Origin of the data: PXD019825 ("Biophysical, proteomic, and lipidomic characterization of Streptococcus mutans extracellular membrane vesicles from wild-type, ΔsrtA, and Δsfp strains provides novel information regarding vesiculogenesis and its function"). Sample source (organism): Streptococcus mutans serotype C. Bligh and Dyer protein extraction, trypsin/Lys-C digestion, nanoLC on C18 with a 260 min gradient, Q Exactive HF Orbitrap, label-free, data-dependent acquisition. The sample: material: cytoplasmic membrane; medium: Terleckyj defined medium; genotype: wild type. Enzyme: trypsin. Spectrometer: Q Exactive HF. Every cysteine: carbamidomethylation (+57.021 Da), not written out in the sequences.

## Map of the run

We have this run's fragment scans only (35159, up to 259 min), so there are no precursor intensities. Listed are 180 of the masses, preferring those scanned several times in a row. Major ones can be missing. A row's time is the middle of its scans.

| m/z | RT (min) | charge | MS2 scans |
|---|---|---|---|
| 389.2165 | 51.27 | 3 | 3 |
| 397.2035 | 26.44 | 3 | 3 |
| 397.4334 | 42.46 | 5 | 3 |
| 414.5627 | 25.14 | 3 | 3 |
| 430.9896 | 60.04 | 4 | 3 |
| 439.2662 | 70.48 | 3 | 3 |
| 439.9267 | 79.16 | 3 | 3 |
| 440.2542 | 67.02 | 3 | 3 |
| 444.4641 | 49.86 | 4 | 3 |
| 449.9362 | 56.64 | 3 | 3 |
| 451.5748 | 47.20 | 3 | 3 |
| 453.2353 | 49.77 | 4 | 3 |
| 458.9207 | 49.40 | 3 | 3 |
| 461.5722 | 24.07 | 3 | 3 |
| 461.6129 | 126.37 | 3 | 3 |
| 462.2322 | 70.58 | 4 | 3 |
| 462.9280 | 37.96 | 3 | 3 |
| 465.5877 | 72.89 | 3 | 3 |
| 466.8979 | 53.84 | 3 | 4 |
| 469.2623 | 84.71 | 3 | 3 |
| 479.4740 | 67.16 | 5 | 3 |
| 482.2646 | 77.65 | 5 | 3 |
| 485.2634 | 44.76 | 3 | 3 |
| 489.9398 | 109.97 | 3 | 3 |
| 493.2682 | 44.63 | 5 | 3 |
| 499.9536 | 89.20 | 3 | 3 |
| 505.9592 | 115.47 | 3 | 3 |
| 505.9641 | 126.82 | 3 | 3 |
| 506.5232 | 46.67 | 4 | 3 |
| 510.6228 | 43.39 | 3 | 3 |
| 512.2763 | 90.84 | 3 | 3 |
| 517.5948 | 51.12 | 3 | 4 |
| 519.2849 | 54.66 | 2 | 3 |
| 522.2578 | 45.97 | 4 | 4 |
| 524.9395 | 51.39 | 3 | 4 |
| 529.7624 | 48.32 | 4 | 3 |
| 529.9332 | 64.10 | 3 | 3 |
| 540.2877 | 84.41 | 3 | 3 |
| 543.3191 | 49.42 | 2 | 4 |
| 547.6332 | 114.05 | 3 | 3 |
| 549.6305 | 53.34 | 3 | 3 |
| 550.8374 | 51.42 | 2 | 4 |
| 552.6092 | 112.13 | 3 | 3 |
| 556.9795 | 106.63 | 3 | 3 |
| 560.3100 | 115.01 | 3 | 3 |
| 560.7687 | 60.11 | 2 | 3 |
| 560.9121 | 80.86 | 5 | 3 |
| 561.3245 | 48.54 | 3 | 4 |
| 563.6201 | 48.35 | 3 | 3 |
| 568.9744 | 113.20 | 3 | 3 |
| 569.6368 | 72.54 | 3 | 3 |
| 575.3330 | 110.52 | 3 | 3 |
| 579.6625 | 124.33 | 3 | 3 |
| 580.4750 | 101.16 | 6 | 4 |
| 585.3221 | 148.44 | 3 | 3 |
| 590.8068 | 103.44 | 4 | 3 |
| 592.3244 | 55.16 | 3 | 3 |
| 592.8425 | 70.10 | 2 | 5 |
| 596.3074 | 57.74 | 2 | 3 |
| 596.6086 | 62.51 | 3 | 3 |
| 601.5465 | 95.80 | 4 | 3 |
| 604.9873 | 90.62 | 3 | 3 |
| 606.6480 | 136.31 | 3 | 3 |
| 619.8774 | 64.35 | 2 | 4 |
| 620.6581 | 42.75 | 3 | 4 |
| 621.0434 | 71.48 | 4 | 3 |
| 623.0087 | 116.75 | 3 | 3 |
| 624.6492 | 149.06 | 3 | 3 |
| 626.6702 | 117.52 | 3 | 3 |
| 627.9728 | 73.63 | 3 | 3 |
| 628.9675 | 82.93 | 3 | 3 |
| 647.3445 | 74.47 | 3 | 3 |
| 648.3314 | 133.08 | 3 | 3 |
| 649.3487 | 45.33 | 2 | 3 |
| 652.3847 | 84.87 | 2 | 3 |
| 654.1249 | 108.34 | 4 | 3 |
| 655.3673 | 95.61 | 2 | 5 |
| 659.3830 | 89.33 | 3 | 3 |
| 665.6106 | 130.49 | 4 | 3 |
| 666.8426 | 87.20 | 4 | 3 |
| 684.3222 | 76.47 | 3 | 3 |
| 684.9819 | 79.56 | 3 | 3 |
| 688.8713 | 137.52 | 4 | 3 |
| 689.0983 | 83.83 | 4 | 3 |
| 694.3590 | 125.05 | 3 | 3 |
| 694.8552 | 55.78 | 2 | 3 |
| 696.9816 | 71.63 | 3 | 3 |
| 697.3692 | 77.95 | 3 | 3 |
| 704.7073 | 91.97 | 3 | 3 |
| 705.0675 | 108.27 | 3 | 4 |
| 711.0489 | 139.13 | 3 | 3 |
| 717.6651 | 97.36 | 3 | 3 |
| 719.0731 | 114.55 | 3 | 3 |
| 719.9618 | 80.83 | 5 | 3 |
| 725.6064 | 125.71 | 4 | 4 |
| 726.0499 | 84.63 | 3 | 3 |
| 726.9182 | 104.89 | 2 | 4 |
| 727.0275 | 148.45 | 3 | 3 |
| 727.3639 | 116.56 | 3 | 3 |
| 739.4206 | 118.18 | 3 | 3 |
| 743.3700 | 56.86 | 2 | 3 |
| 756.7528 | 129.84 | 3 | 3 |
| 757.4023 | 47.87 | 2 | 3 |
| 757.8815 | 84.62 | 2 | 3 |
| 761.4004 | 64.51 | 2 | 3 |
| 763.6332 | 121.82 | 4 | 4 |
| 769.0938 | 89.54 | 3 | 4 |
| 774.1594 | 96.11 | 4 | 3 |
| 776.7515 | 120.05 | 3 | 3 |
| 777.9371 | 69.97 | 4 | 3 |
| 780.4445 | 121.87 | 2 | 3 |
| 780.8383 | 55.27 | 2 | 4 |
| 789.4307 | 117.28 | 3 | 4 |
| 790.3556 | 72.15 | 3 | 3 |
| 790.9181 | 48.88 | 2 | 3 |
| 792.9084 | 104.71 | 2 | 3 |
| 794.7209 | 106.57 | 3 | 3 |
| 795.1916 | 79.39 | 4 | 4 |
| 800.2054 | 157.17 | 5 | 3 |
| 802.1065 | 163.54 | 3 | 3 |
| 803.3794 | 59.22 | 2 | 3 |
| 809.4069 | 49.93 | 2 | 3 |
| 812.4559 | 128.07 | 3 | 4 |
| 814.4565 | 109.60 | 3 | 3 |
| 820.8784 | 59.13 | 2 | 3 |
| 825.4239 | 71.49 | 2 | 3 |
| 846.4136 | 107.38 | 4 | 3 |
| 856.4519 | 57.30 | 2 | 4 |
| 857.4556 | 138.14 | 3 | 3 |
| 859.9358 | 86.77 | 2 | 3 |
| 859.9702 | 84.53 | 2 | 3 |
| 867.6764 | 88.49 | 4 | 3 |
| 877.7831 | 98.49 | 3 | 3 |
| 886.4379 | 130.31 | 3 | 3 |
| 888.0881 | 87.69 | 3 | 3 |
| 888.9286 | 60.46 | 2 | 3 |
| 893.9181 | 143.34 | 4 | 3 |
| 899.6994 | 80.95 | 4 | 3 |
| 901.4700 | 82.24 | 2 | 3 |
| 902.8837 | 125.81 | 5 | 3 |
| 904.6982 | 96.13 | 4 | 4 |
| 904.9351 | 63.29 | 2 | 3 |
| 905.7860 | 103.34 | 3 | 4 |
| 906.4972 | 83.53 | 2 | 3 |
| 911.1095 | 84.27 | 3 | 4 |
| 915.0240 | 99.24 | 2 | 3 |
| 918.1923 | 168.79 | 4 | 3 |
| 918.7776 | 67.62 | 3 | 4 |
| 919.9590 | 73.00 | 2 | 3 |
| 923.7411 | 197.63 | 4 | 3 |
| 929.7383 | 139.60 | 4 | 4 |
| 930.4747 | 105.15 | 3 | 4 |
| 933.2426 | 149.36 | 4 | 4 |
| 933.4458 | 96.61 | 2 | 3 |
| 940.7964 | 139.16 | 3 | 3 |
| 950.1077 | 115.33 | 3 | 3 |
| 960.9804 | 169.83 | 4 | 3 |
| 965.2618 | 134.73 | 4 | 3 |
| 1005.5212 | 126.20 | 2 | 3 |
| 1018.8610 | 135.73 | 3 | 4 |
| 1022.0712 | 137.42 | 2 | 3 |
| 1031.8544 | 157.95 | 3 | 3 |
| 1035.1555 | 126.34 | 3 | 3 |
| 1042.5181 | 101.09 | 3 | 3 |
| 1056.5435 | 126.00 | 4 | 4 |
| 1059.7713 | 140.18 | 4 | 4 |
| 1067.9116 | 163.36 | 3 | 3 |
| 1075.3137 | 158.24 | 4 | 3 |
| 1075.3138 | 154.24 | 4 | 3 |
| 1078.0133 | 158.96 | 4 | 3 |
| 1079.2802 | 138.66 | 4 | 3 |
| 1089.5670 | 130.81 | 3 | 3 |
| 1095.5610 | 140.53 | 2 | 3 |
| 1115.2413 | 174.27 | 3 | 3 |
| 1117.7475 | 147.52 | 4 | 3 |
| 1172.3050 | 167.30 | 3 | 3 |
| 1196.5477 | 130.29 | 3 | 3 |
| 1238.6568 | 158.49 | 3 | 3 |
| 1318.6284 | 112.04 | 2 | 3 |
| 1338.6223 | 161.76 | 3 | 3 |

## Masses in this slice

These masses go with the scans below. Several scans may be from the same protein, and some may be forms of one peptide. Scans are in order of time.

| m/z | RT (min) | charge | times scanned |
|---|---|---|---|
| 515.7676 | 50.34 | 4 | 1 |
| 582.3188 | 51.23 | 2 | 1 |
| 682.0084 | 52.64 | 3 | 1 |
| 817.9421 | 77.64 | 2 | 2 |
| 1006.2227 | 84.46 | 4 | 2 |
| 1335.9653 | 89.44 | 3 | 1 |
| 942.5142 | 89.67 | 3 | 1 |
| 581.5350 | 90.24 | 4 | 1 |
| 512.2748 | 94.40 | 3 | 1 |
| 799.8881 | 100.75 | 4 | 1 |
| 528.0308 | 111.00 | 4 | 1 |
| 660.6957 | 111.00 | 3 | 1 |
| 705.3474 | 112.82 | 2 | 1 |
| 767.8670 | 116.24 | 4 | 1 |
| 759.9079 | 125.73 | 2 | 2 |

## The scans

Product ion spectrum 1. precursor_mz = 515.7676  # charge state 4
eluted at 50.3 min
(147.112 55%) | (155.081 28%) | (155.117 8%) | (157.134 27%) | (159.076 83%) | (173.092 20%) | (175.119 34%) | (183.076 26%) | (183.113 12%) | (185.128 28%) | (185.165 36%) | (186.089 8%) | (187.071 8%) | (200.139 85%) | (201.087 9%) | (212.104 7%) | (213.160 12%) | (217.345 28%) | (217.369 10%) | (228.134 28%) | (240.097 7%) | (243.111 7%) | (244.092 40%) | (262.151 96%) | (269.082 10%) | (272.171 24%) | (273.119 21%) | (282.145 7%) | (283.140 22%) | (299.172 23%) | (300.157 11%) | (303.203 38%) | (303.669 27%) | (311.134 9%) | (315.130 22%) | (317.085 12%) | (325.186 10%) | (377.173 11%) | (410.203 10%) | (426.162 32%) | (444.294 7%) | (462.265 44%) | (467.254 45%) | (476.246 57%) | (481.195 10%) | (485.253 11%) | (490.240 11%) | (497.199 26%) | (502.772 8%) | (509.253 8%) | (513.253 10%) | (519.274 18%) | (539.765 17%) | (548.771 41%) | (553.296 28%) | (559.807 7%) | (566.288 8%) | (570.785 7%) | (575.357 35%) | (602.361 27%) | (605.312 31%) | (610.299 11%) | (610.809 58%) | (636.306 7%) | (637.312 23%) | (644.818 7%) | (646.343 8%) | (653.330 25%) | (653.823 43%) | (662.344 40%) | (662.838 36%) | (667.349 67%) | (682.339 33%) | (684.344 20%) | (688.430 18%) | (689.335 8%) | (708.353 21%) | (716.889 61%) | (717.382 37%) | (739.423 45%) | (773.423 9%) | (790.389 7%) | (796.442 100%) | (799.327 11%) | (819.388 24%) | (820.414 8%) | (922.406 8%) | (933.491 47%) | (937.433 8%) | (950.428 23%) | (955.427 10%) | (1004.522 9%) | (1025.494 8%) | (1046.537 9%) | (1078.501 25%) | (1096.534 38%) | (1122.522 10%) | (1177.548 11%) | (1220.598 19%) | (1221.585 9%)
Fragment annotation:
ion	m/z
y(1)	175.119
y(4)	444.294
y(6)	602.361
y(7)	739.423
y(8)	796.442
y(9)	933.491
y(9)++	467.254
y(10)	1004.522
y(10)++	502.772
y(11)++	553.296
y(12)	1220.598
y(12)++	610.809
y(13)++	667.349
y(14)++	716.889
y(15)++	773.423
b(2)	201.087
b(2)-H2O	183.076
b(3)-H2O	240.097
b(4)-H2O	311.134
b(5)-H2O	426.162
b(6)-H2O	497.199
a(2)	173.092
int AGV	228.134
int GAD	244.092
int DAI	300.157
int AGAD	315.130
Candidates, best first:
1) EAGADAIVIDTAHGHSAGVLR (confidence 99%)

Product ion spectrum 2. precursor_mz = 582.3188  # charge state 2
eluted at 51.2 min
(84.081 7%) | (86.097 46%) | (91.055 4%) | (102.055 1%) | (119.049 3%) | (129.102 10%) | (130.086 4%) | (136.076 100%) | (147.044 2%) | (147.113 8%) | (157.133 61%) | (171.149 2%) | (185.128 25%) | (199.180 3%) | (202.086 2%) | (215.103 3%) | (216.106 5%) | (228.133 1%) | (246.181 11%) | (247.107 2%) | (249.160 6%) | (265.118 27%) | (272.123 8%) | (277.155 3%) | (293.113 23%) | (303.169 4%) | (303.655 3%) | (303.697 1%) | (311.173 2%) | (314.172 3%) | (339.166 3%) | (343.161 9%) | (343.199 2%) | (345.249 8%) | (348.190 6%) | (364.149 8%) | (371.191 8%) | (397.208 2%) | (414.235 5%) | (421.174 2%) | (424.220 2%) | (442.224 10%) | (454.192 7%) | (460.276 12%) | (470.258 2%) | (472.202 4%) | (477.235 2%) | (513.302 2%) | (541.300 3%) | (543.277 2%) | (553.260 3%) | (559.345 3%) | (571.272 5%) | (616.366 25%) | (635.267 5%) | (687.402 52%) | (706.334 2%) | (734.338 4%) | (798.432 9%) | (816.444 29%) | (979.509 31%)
Fragment annotation:
ion	m/z
y(1)	147.113
y(2)	246.181
y(3)	345.249
y(4)	460.276
y(5)	559.345
y(6)	616.366
y(7)	687.402
y(8)	816.444
y(9)	979.509
b(2)	185.128
b(3)	348.190
b(4)	477.235
y(1)-H2O	129.102
y(1)-NH3	130.086
y(8)-H2O	798.432
a(2)	157.133
int VD	215.103
int AGV	228.133
int LY-CO	249.160
int YE-CO	265.118
int GVD	272.123
int LY	277.155
int YE	293.113
int VDV	314.172
int AGVD	343.161
int YEA	364.149
int GVDV	371.191
int YEAG	421.174
imm K-NH3	84.081
imm L/I	86.097
imm E	102.055
imm Y	136.076
Candidates, best first:
1) ALYEAGVDVVK (confidence 99%)

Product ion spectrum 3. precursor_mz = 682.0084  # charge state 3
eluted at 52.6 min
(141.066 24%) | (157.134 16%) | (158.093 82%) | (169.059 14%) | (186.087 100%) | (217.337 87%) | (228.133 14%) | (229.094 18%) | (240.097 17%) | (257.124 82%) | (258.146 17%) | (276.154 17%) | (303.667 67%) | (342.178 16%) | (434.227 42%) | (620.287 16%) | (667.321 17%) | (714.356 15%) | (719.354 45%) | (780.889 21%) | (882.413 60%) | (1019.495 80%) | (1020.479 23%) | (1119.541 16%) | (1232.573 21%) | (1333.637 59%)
Fragment annotation:
ion	m/z
y(2)	276.154
y(4)	434.227
y(6)	620.287
y(7)	719.354
y(8)	882.413
y(11)	1232.573
y(12)	1333.637
y(12)++	667.321
y(14)++	780.889
b(2)	186.087
b(3)	257.124
y(2)-H2O	258.146
b(2)-NH3	169.059
b(3)-NH3	240.097
a(2)	158.093
int LN	228.133
int NN	229.094
int LNN	342.178
Candidates, best first:
1) NAALNNITNVHYVADSAEK (confidence 99%)

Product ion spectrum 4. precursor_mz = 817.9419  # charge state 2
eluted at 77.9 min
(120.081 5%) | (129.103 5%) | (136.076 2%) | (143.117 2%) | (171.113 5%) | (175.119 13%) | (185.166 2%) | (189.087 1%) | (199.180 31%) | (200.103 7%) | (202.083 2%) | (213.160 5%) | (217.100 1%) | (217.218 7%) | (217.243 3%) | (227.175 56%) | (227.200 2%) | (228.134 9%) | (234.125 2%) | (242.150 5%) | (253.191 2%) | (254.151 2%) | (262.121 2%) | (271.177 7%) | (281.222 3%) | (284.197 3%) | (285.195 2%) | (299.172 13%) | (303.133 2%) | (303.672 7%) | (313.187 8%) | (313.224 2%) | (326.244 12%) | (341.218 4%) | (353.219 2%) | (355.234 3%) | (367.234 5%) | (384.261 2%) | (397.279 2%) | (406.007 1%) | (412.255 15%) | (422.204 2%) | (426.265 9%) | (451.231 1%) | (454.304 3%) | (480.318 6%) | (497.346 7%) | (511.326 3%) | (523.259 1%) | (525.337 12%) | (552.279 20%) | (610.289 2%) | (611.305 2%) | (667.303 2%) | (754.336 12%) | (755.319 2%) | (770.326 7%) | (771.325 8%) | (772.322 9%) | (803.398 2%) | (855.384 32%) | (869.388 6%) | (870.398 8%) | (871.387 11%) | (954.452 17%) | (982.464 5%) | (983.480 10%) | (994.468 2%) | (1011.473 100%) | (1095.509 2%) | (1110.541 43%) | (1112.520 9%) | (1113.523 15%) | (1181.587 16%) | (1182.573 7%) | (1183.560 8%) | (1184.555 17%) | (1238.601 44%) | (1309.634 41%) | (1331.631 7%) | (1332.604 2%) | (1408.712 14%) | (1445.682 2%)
Fragment annotation:
ion	m/z
y(1)	175.119
y(3)	451.231
y(4)	552.279
y(5)	667.303
y(6)	754.336
y(7)	855.384
y(8)	954.452
y(9)	1011.473
y(10)	1110.541
y(11)	1181.587
y(12)	1238.601
y(13)	1309.634
y(14)	1408.712
b(2)	227.175
b(3)	326.244
b(4)	397.279
b(5)	454.304
b(6)	525.337
a(2)	199.180
a(6)	497.346
int VA-CO	143.117
int VA	171.113
int LV-CO	185.166
int TS	189.087
int AGA	200.103
int LV	213.160
int VAG	228.134
int LVA	284.197
int VAGA	299.172
int LVAG	341.218
imm F	120.081
Candidates, best first:
1) LLVAGAVGVTSDTFER (confidence 99%)

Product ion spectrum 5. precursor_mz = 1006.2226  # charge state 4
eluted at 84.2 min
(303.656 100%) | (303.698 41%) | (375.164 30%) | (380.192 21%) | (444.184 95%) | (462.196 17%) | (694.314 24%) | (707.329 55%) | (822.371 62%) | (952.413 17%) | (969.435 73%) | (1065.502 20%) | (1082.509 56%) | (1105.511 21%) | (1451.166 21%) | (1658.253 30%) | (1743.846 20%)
Fragment annotation:
ion	m/z
y(6)	707.329
b(3)	380.192
b(6)	694.314
b(7)	822.371
b(8)	969.435
b(9)	1082.509
b(20)++	1105.511
b(8)-NH3	952.413
b(9)-NH3	1065.502
int PNY	375.164
int PNYS	462.196
Candidates, best first:
1) ELHENAQFIEM(ox)SGAGLIESHPHDVQITNEAPNYSVQ isolated at M+1 (confidence 40%)
2) ELHENAQFIEM(ox)SGAGLIESHPHDVQITN(deam)EAPNYSVQ (confidence 15%)
3) another sequence or form (confidence 45%)

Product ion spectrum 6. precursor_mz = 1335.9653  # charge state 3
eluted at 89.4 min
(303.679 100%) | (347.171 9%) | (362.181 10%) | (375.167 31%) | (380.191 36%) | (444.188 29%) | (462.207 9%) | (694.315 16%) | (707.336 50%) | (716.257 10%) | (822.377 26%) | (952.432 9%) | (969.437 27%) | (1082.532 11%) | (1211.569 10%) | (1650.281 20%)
Fragment annotation:
ion	m/z
y(6)	707.336
b(3)	380.191
b(6)	694.315
b(7)	822.377
b(8)	969.437
b(9)	1082.532
b(10)	1211.569
b(3)-H2O	362.181
b(8)-NH3	952.432
int AQF	347.171
int PNY	375.167
Candidates, best first:
1) ELHENAQFIEMSGAGLIESHPHDVQITNEAPNYSVQ isolated at M+1 (confidence 50%)
2) ELHENAQFIEMSGAGLIESHPHDVQITN(deam)EAPNYSVQ (confidence 5%)
3) another sequence or form (confidence 45%)

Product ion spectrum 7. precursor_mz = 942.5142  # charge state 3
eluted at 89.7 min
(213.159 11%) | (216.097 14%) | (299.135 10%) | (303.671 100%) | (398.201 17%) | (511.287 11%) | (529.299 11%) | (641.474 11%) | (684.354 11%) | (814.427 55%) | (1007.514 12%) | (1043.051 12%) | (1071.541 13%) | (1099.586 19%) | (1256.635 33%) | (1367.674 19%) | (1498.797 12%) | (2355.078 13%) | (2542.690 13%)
Fragment annotation:
ion	m/z
y(7)	814.427
y(11)	1256.635
y(18)++	1007.514
y(19)++	1043.051
y(20)++	1099.586
b(2)	213.159
b(5)	529.299
y(12)-NH3	1367.674
y(12)-NH3++	684.354
b(5)-H2O	511.287
int SQ	216.097
Candidates, best first:
1) IVSQTVLATTSNLIQGQEKPNDLIDK (confidence 90%)

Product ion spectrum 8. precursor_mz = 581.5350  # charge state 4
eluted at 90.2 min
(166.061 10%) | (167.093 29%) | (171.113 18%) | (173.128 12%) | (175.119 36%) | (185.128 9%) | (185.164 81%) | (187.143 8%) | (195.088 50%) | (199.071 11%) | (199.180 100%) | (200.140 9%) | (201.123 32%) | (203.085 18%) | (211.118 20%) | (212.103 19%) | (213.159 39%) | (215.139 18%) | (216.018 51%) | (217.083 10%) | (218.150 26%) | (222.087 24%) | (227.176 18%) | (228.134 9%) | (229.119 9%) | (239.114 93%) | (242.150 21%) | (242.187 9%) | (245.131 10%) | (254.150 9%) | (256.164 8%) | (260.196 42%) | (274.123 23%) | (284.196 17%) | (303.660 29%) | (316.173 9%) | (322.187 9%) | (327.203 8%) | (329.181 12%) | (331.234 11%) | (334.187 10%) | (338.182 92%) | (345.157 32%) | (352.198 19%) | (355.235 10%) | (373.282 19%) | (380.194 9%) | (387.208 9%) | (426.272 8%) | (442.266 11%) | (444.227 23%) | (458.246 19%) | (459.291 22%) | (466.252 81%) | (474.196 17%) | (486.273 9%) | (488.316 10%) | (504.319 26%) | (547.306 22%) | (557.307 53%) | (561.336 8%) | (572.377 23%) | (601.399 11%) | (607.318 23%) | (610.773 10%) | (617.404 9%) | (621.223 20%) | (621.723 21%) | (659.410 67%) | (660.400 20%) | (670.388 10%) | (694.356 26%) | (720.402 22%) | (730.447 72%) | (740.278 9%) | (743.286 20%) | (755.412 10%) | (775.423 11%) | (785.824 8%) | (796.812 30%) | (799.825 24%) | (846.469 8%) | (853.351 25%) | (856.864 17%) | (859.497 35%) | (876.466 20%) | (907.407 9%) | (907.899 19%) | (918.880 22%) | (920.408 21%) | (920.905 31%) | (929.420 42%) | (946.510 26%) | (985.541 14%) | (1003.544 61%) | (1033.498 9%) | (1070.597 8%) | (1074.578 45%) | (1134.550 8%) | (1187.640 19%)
Fragment annotation:
ion	m/z
y(1)	175.119
y(2)	338.182
y(5)	607.318
b(2)	185.128
b(3)	242.150
b(4)	355.235
b(5)	442.266
Candidates, best first:
1) IAGISDIEVADTLGMDN(deam)PTAYR (confidence 40%)
2) IAGISDIEVADTLGMDNPTAYR isolated at M+1 (confidence 40%)
3) another sequence or form (confidence 20%)

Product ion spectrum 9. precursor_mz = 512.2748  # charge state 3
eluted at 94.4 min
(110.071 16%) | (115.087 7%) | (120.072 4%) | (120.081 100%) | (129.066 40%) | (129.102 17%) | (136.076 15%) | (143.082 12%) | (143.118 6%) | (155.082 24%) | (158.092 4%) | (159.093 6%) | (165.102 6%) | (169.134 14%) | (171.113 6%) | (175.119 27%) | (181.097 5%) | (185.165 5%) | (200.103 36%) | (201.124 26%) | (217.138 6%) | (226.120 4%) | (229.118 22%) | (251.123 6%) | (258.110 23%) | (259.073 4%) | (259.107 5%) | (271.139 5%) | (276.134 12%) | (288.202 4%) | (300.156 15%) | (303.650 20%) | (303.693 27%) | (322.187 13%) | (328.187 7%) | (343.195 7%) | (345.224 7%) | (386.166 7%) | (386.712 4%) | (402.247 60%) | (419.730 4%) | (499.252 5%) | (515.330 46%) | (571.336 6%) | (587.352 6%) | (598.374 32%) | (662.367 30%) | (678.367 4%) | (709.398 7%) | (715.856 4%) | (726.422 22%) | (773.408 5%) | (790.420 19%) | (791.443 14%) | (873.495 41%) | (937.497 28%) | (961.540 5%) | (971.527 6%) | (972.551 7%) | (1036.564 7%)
Fragment annotation:
ion	m/z
y(1)	175.119
y(2)	288.202
y(3)	345.224
y(4)	402.247
y(5)	515.330
y(6)	662.367
y(7)	790.420
y(8)	937.497
y(9)	1036.564
b(2)	129.066
b(3)	200.103
b(4)	271.139
b(5)	386.166
b(6)	499.252
y(1)-NH3	158.092
y(7)-CH4SO	726.422
y(7)-NH3	773.408
y(8)-CH4SO	873.495
int AA-CO	115.087
int AA	143.082
int LG-CO	143.118
int LG	171.113
int DI-CO	201.124
int DI	229.118
int AAD	258.110
int FQ	276.134
int ADI	300.156
int DIV	328.187
imm F	120.081
Candidates, best first:
1) GAAADIVFQM(ox)LGGIR (confidence 99%)

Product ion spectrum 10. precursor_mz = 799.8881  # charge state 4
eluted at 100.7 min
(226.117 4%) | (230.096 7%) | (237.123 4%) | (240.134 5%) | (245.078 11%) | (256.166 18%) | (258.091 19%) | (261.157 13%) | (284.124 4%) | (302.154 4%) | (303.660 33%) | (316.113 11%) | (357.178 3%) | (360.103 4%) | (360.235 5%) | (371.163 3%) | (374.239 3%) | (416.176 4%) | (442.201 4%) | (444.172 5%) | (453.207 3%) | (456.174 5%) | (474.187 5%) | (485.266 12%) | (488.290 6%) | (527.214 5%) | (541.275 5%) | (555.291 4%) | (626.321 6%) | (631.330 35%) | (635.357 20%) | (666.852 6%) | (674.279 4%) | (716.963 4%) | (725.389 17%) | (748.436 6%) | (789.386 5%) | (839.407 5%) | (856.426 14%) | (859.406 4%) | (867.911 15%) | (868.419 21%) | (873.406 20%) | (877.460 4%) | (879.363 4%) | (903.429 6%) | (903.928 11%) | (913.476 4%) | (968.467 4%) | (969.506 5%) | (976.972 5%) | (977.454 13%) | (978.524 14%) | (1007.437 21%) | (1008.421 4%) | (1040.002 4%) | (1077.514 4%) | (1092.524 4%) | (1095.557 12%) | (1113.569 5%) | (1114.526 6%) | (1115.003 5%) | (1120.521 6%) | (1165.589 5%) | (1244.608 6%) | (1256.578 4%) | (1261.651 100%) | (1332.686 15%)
Fragment annotation:
ion	m/z
y(3)	360.235
y(4)	488.290
y(5)	635.357
y(6)	748.436
y(8)	978.524
y(11)	1261.651
y(11)++	631.330
y(12)	1332.686
y(12)++	666.852
y(15)++	839.407
y(16)++	867.911
y(17)++	903.429
y(18)++	976.972
y(21)++	1114.526
b(3)	256.166
b(7)	555.291
b(8)	626.321
b(9)	725.389
b(10)	856.426
b(11)	969.506
b(13)	1113.569
b(14)	1244.608
y(16)-NH3++	859.406
y(18)-NH3++	968.467
y(20)-NH3++	1077.514
b(13)-H2O	1095.557
int APG	226.117
int DE	245.078
int IF	261.157
int PGE	284.124
int AVM	302.154
int DEA	316.113
y(16)++ iso1	868.419
y(17)++ iso1	903.928
Candidates, best first:
1) ALAAGGNAVMLGSMFAGTDEAPGETEIFQGRK (confidence 99%)

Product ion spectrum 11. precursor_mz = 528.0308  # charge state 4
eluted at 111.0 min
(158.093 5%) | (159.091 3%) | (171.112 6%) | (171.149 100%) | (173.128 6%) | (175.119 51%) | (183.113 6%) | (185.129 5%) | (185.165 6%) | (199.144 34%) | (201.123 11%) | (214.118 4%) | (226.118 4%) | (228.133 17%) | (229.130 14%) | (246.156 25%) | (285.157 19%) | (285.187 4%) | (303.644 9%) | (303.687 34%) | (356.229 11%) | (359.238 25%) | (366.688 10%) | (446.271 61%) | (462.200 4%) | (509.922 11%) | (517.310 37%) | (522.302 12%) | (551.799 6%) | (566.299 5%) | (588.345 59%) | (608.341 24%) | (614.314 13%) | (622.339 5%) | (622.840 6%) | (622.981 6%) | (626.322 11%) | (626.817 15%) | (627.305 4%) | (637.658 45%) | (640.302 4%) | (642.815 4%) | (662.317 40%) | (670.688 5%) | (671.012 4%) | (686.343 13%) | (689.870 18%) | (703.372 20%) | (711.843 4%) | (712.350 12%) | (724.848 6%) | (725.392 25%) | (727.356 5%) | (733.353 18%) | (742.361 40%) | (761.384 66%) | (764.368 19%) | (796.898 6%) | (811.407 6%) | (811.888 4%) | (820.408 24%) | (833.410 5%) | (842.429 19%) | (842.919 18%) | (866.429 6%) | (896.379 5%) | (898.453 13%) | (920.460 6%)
Fragment annotation: -
Candidates, best first: no peptide assigned

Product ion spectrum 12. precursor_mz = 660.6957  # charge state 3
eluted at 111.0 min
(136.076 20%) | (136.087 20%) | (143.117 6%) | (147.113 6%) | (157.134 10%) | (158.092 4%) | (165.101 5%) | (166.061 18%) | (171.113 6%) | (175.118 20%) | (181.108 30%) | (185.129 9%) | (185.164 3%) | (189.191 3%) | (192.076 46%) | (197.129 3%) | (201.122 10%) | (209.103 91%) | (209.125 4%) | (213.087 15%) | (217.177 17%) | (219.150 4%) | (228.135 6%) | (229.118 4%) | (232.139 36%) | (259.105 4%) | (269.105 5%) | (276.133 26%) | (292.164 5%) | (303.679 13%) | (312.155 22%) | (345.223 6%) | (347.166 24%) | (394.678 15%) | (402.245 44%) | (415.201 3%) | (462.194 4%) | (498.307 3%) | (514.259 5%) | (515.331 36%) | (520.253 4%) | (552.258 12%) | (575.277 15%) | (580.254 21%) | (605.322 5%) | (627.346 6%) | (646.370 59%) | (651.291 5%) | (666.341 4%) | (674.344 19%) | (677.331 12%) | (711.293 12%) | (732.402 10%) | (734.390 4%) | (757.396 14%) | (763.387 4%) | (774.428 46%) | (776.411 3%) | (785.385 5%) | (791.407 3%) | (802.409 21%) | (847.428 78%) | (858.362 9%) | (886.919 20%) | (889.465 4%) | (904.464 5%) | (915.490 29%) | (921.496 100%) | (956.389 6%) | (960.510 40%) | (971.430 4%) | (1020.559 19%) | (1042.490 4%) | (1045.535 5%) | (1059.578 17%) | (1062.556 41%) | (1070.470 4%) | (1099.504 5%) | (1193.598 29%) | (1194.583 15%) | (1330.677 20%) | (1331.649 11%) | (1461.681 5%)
Against scan 9, this peptide measures about 445.26 Da heavier. The peaks in common include scan 9's y(1), y(3), y(4) and y(5).
Fragment annotation:
ion	m/z
y(1)	175.118
y(3)	345.223
y(4)	402.245
y(5)	515.331
y(6)	646.370
y(7)	774.428
y(8)	921.496
y(9)	1020.559
b(2)	171.113
b(8)	732.402
b(9)	847.428
b(10)	960.510
b(11)	1059.578
y(1)-NH3	158.092
y(5)-NH3	498.307
y(7)-NH3	757.396
y(8)-NH3	904.464
a(2)	143.117
int LGG	228.135
imm Y	136.076
Candidates, best first:
1) VAYKGAAADIVFQMLGGIR (confidence 99%)
Probably mixed in: AHPDVMHMFLQVLDDGR (3+), giving b(2) 209.103, y(2) 232.139, y(3) 347.166, y(4) 462.194, b(5) 520.253, y(5) 575.277, b(6) 651.291, y(6) 674.344, y(7) 802.409, y(8) 915.490, y(9) 1062.556, y(10) 1193.598

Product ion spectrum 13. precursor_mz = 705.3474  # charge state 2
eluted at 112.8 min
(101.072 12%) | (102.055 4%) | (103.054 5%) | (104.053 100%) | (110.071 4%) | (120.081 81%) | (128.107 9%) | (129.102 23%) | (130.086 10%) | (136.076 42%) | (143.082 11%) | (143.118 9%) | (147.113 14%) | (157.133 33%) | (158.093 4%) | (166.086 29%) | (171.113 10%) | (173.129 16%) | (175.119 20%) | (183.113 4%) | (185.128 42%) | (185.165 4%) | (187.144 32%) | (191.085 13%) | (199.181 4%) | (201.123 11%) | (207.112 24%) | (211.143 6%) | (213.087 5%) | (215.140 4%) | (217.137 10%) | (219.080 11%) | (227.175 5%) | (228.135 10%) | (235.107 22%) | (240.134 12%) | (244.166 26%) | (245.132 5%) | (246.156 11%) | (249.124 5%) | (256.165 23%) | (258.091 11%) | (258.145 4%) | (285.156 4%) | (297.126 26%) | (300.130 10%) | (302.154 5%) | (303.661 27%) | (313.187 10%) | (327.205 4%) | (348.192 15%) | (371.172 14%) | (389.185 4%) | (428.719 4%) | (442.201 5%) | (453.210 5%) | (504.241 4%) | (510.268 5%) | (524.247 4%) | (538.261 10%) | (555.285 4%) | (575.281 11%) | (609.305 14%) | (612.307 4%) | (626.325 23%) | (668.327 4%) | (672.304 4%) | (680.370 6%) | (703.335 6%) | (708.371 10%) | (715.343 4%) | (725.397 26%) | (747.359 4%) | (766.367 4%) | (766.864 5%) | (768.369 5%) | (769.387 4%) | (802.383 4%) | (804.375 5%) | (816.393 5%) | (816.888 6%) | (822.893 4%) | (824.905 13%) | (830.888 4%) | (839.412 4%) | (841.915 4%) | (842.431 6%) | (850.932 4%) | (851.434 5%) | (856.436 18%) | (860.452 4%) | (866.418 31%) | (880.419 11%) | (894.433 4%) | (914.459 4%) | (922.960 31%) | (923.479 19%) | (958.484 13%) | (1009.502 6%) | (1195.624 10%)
Compared with scan 10, this peptide measures about 1786.84 Da lighter. The peaks in common include that scan's b(3), b(7), b(8), b(9) and b(10).
Fragment annotation:
ion	m/z
y(1)	166.086
y(2)	297.126
b(2)	185.128
b(3)	256.165
b(4)	327.205
b(7)	555.285
b(8)	626.325
b(9)	725.397
b(10)	856.436
y(7)-H2O	766.367
b(7)-NH3	538.261
b(8)-NH3	609.305
b(9)-NH3	708.371
b(10)-NH3	839.412
b(12)-NH3	1009.502
a(2)	157.133
int LGS-H2O	240.134
int LGS	258.145
int NAV	285.156
int AGGN	300.130
int AVM	302.154
int LAAG	313.187
int MLGS	389.185
imm M	104.053
imm F	120.081
Candidates, best first:
1) ALAAGGNAVMLGSMF (confidence 99%)

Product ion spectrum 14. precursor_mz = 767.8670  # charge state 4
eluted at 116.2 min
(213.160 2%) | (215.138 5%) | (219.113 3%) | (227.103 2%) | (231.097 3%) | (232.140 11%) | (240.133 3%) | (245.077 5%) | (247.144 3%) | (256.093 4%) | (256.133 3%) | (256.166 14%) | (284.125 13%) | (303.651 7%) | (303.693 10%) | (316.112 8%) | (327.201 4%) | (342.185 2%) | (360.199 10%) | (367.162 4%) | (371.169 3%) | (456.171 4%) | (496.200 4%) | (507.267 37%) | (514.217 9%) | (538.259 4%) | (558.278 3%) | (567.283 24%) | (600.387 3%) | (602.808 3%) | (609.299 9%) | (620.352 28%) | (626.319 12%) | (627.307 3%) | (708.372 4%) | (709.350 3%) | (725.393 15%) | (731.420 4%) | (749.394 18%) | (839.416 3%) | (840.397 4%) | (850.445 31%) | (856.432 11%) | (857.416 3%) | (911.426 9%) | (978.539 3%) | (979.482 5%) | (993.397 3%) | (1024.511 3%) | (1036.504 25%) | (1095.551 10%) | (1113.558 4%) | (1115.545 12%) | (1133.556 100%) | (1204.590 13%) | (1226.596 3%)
Compared with scan 10, this peptide measures about 128.08 Da lighter. Shared peaks include scan 10's b(3), b(8), b(9) and b(10). Shifted by that mass: that scan's y(4) to 360.199 (y(3) here), y(5) to 507.267 (y(4) here), y(6) to 620.352 (y(5) here), y(8) to 850.445 (y(7) here), y(11) to 1133.556 (y(10) here).
Fragment annotation:
ion	m/z
y(2)	232.140
y(3)	360.199
y(4)	507.267
y(5)	620.352
y(6)	749.394
y(7)	850.445
y(8)	979.482
y(9)	1036.504
y(10)	1133.556
y(10)++	567.283
y(11)	1204.590
y(11)++	602.808
b(3)	256.166
b(4)	327.201
b(8)	626.319
b(9)	725.393
b(10)	856.432
y(10)-H2O	1115.545
y(10)-H2O++	558.278
b(7)-NH3	538.259
b(8)-NH3	609.299
b(9)-NH3	708.372
b(13)-H2O	1095.551
b(14)-H2O	1226.596
int FA	219.113
int ET	231.097
int DE	245.077
int PGE	284.125
int DEA	316.112
int PGETE	514.217
Candidates, best first:
1) ALAAGGNAVMLGSMFAGTDEAPGETEIFQGR (confidence 99%)

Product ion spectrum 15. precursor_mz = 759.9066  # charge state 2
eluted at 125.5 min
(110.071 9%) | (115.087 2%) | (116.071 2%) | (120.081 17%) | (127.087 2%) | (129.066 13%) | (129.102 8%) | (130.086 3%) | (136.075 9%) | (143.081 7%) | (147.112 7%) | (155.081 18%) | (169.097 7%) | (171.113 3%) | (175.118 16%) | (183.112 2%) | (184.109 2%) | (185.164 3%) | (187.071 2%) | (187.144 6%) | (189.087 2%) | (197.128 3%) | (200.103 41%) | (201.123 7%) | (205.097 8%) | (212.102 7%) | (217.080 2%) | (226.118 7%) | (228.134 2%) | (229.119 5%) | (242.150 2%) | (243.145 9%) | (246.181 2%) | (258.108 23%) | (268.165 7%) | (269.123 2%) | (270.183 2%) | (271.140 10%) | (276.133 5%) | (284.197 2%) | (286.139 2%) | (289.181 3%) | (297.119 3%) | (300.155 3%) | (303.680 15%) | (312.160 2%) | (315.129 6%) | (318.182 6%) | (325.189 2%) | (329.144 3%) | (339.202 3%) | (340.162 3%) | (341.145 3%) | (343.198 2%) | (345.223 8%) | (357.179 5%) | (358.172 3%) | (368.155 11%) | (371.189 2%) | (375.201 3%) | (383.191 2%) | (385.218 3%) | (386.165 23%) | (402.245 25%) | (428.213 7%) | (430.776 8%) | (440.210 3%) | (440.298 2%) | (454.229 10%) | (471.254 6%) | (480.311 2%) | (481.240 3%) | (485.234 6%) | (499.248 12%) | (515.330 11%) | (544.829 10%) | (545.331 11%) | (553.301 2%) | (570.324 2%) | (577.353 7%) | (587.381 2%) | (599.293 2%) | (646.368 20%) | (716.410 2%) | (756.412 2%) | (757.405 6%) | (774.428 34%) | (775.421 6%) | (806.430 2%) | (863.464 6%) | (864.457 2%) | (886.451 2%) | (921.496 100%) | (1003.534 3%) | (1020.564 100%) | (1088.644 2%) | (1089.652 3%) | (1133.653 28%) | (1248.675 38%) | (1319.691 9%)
Relative to scan 9, this peptide measures about 16.00 Da lighter. The peaks in common include that scan's b(3), b(4), b(5), b(6), y(1), y(3), y(4) and y(5). Shifted by that mass: that scan's y(6) to 646.368, y(7) to 774.428, y(8) to 921.496, y(9) to 1020.564.
Fragment annotation:
ion	m/z
y(1)	175.118
y(3)	345.223
y(4)	402.245
y(5)	515.330
y(6)	646.368
y(7)	774.428
y(8)	921.496
y(9)	1020.564
y(10)	1133.653
y(11)	1248.675
b(2)	129.066
b(3)	200.103
b(4)	271.140
b(5)	386.165
b(6)	499.248
y(4)-NH3	385.218
y(7)-NH3	757.405
y(9)-NH3	1003.534
b(5)-H2O	368.155
b(6)-H2O	481.240
a(4)	243.145
a(5)	358.172
a(6)	471.254
int AA-CO	115.087
int AA	143.081
int LG	171.113
int AD	187.071
int DI-CO	201.123
int LGG	228.134
int DI	229.119
int AAD	258.108
int FQ	276.133
int ADI	300.155
int AAAD	329.144
int AADI	371.189
int VFQ	375.201
imm F	120.081
Candidates, best first:
1) GAAADIVFQMLGGIR (confidence 99%)

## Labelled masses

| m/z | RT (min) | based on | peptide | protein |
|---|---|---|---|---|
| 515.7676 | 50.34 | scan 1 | EAGADAIVIDTAHGHSAGVLR | guaB |
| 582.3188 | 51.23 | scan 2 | ALYEAGVDVVK | guaB |
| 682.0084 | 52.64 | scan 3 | NAALNNITNVHYVADSAEK | SMU_788 |
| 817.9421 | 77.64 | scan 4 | LLVAGAVGVTSDTFER | guaB |
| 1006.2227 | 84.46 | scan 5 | ELHENAQFIEM(ox)SGAGLIESHPHDVQITNEAPNYSVQ isolated at M+1 (only a guess) | guaB, if the peptide is right |
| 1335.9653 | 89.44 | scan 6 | ELHENAQFIEMSGAGLIESHPHDVQITNEAPNYSVQ isolated at M+1 (uncertain) | guaB, if the peptide is right |
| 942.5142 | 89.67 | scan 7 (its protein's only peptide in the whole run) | IVSQTVLATTSNLIQGQEKPNDLIDK | proC (rests on one peptide) |
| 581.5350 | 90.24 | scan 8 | IAGISDIEVADTLGMDN(deam)PTAYR (only a guess) | SMU_788, if the peptide is right |
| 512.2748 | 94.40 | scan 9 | GAAADIVFQM(ox)LGGIR | guaB |
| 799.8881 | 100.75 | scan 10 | ALAAGGNAVMLGSMFAGTDEAPGETEIFQGRK | guaB |
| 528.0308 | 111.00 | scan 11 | unknown | - |
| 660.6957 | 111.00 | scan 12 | VAYKGAAADIVFQMLGGIR | guaB |
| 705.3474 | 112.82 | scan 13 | ALAAGGNAVMLGSMF | guaB |
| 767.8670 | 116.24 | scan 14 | ALAAGGNAVMLGSMFAGTDEAPGETEIFQGR | guaB |
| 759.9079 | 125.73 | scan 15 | GAAADIVFQMLGGIR | guaB |

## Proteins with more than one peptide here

- Scans 1, 2, 4, 9, 10, 12, 13, 14 and 15: 8 peptides of Inosine-5'-monophosphate dehydrogenase (guaB, A0AAX1K1D5). These scans cover residues 223-238, 244-264, 291-301, 355-386 and 427-445 of its 493 residues. Scans 5 and 6 may belong here too.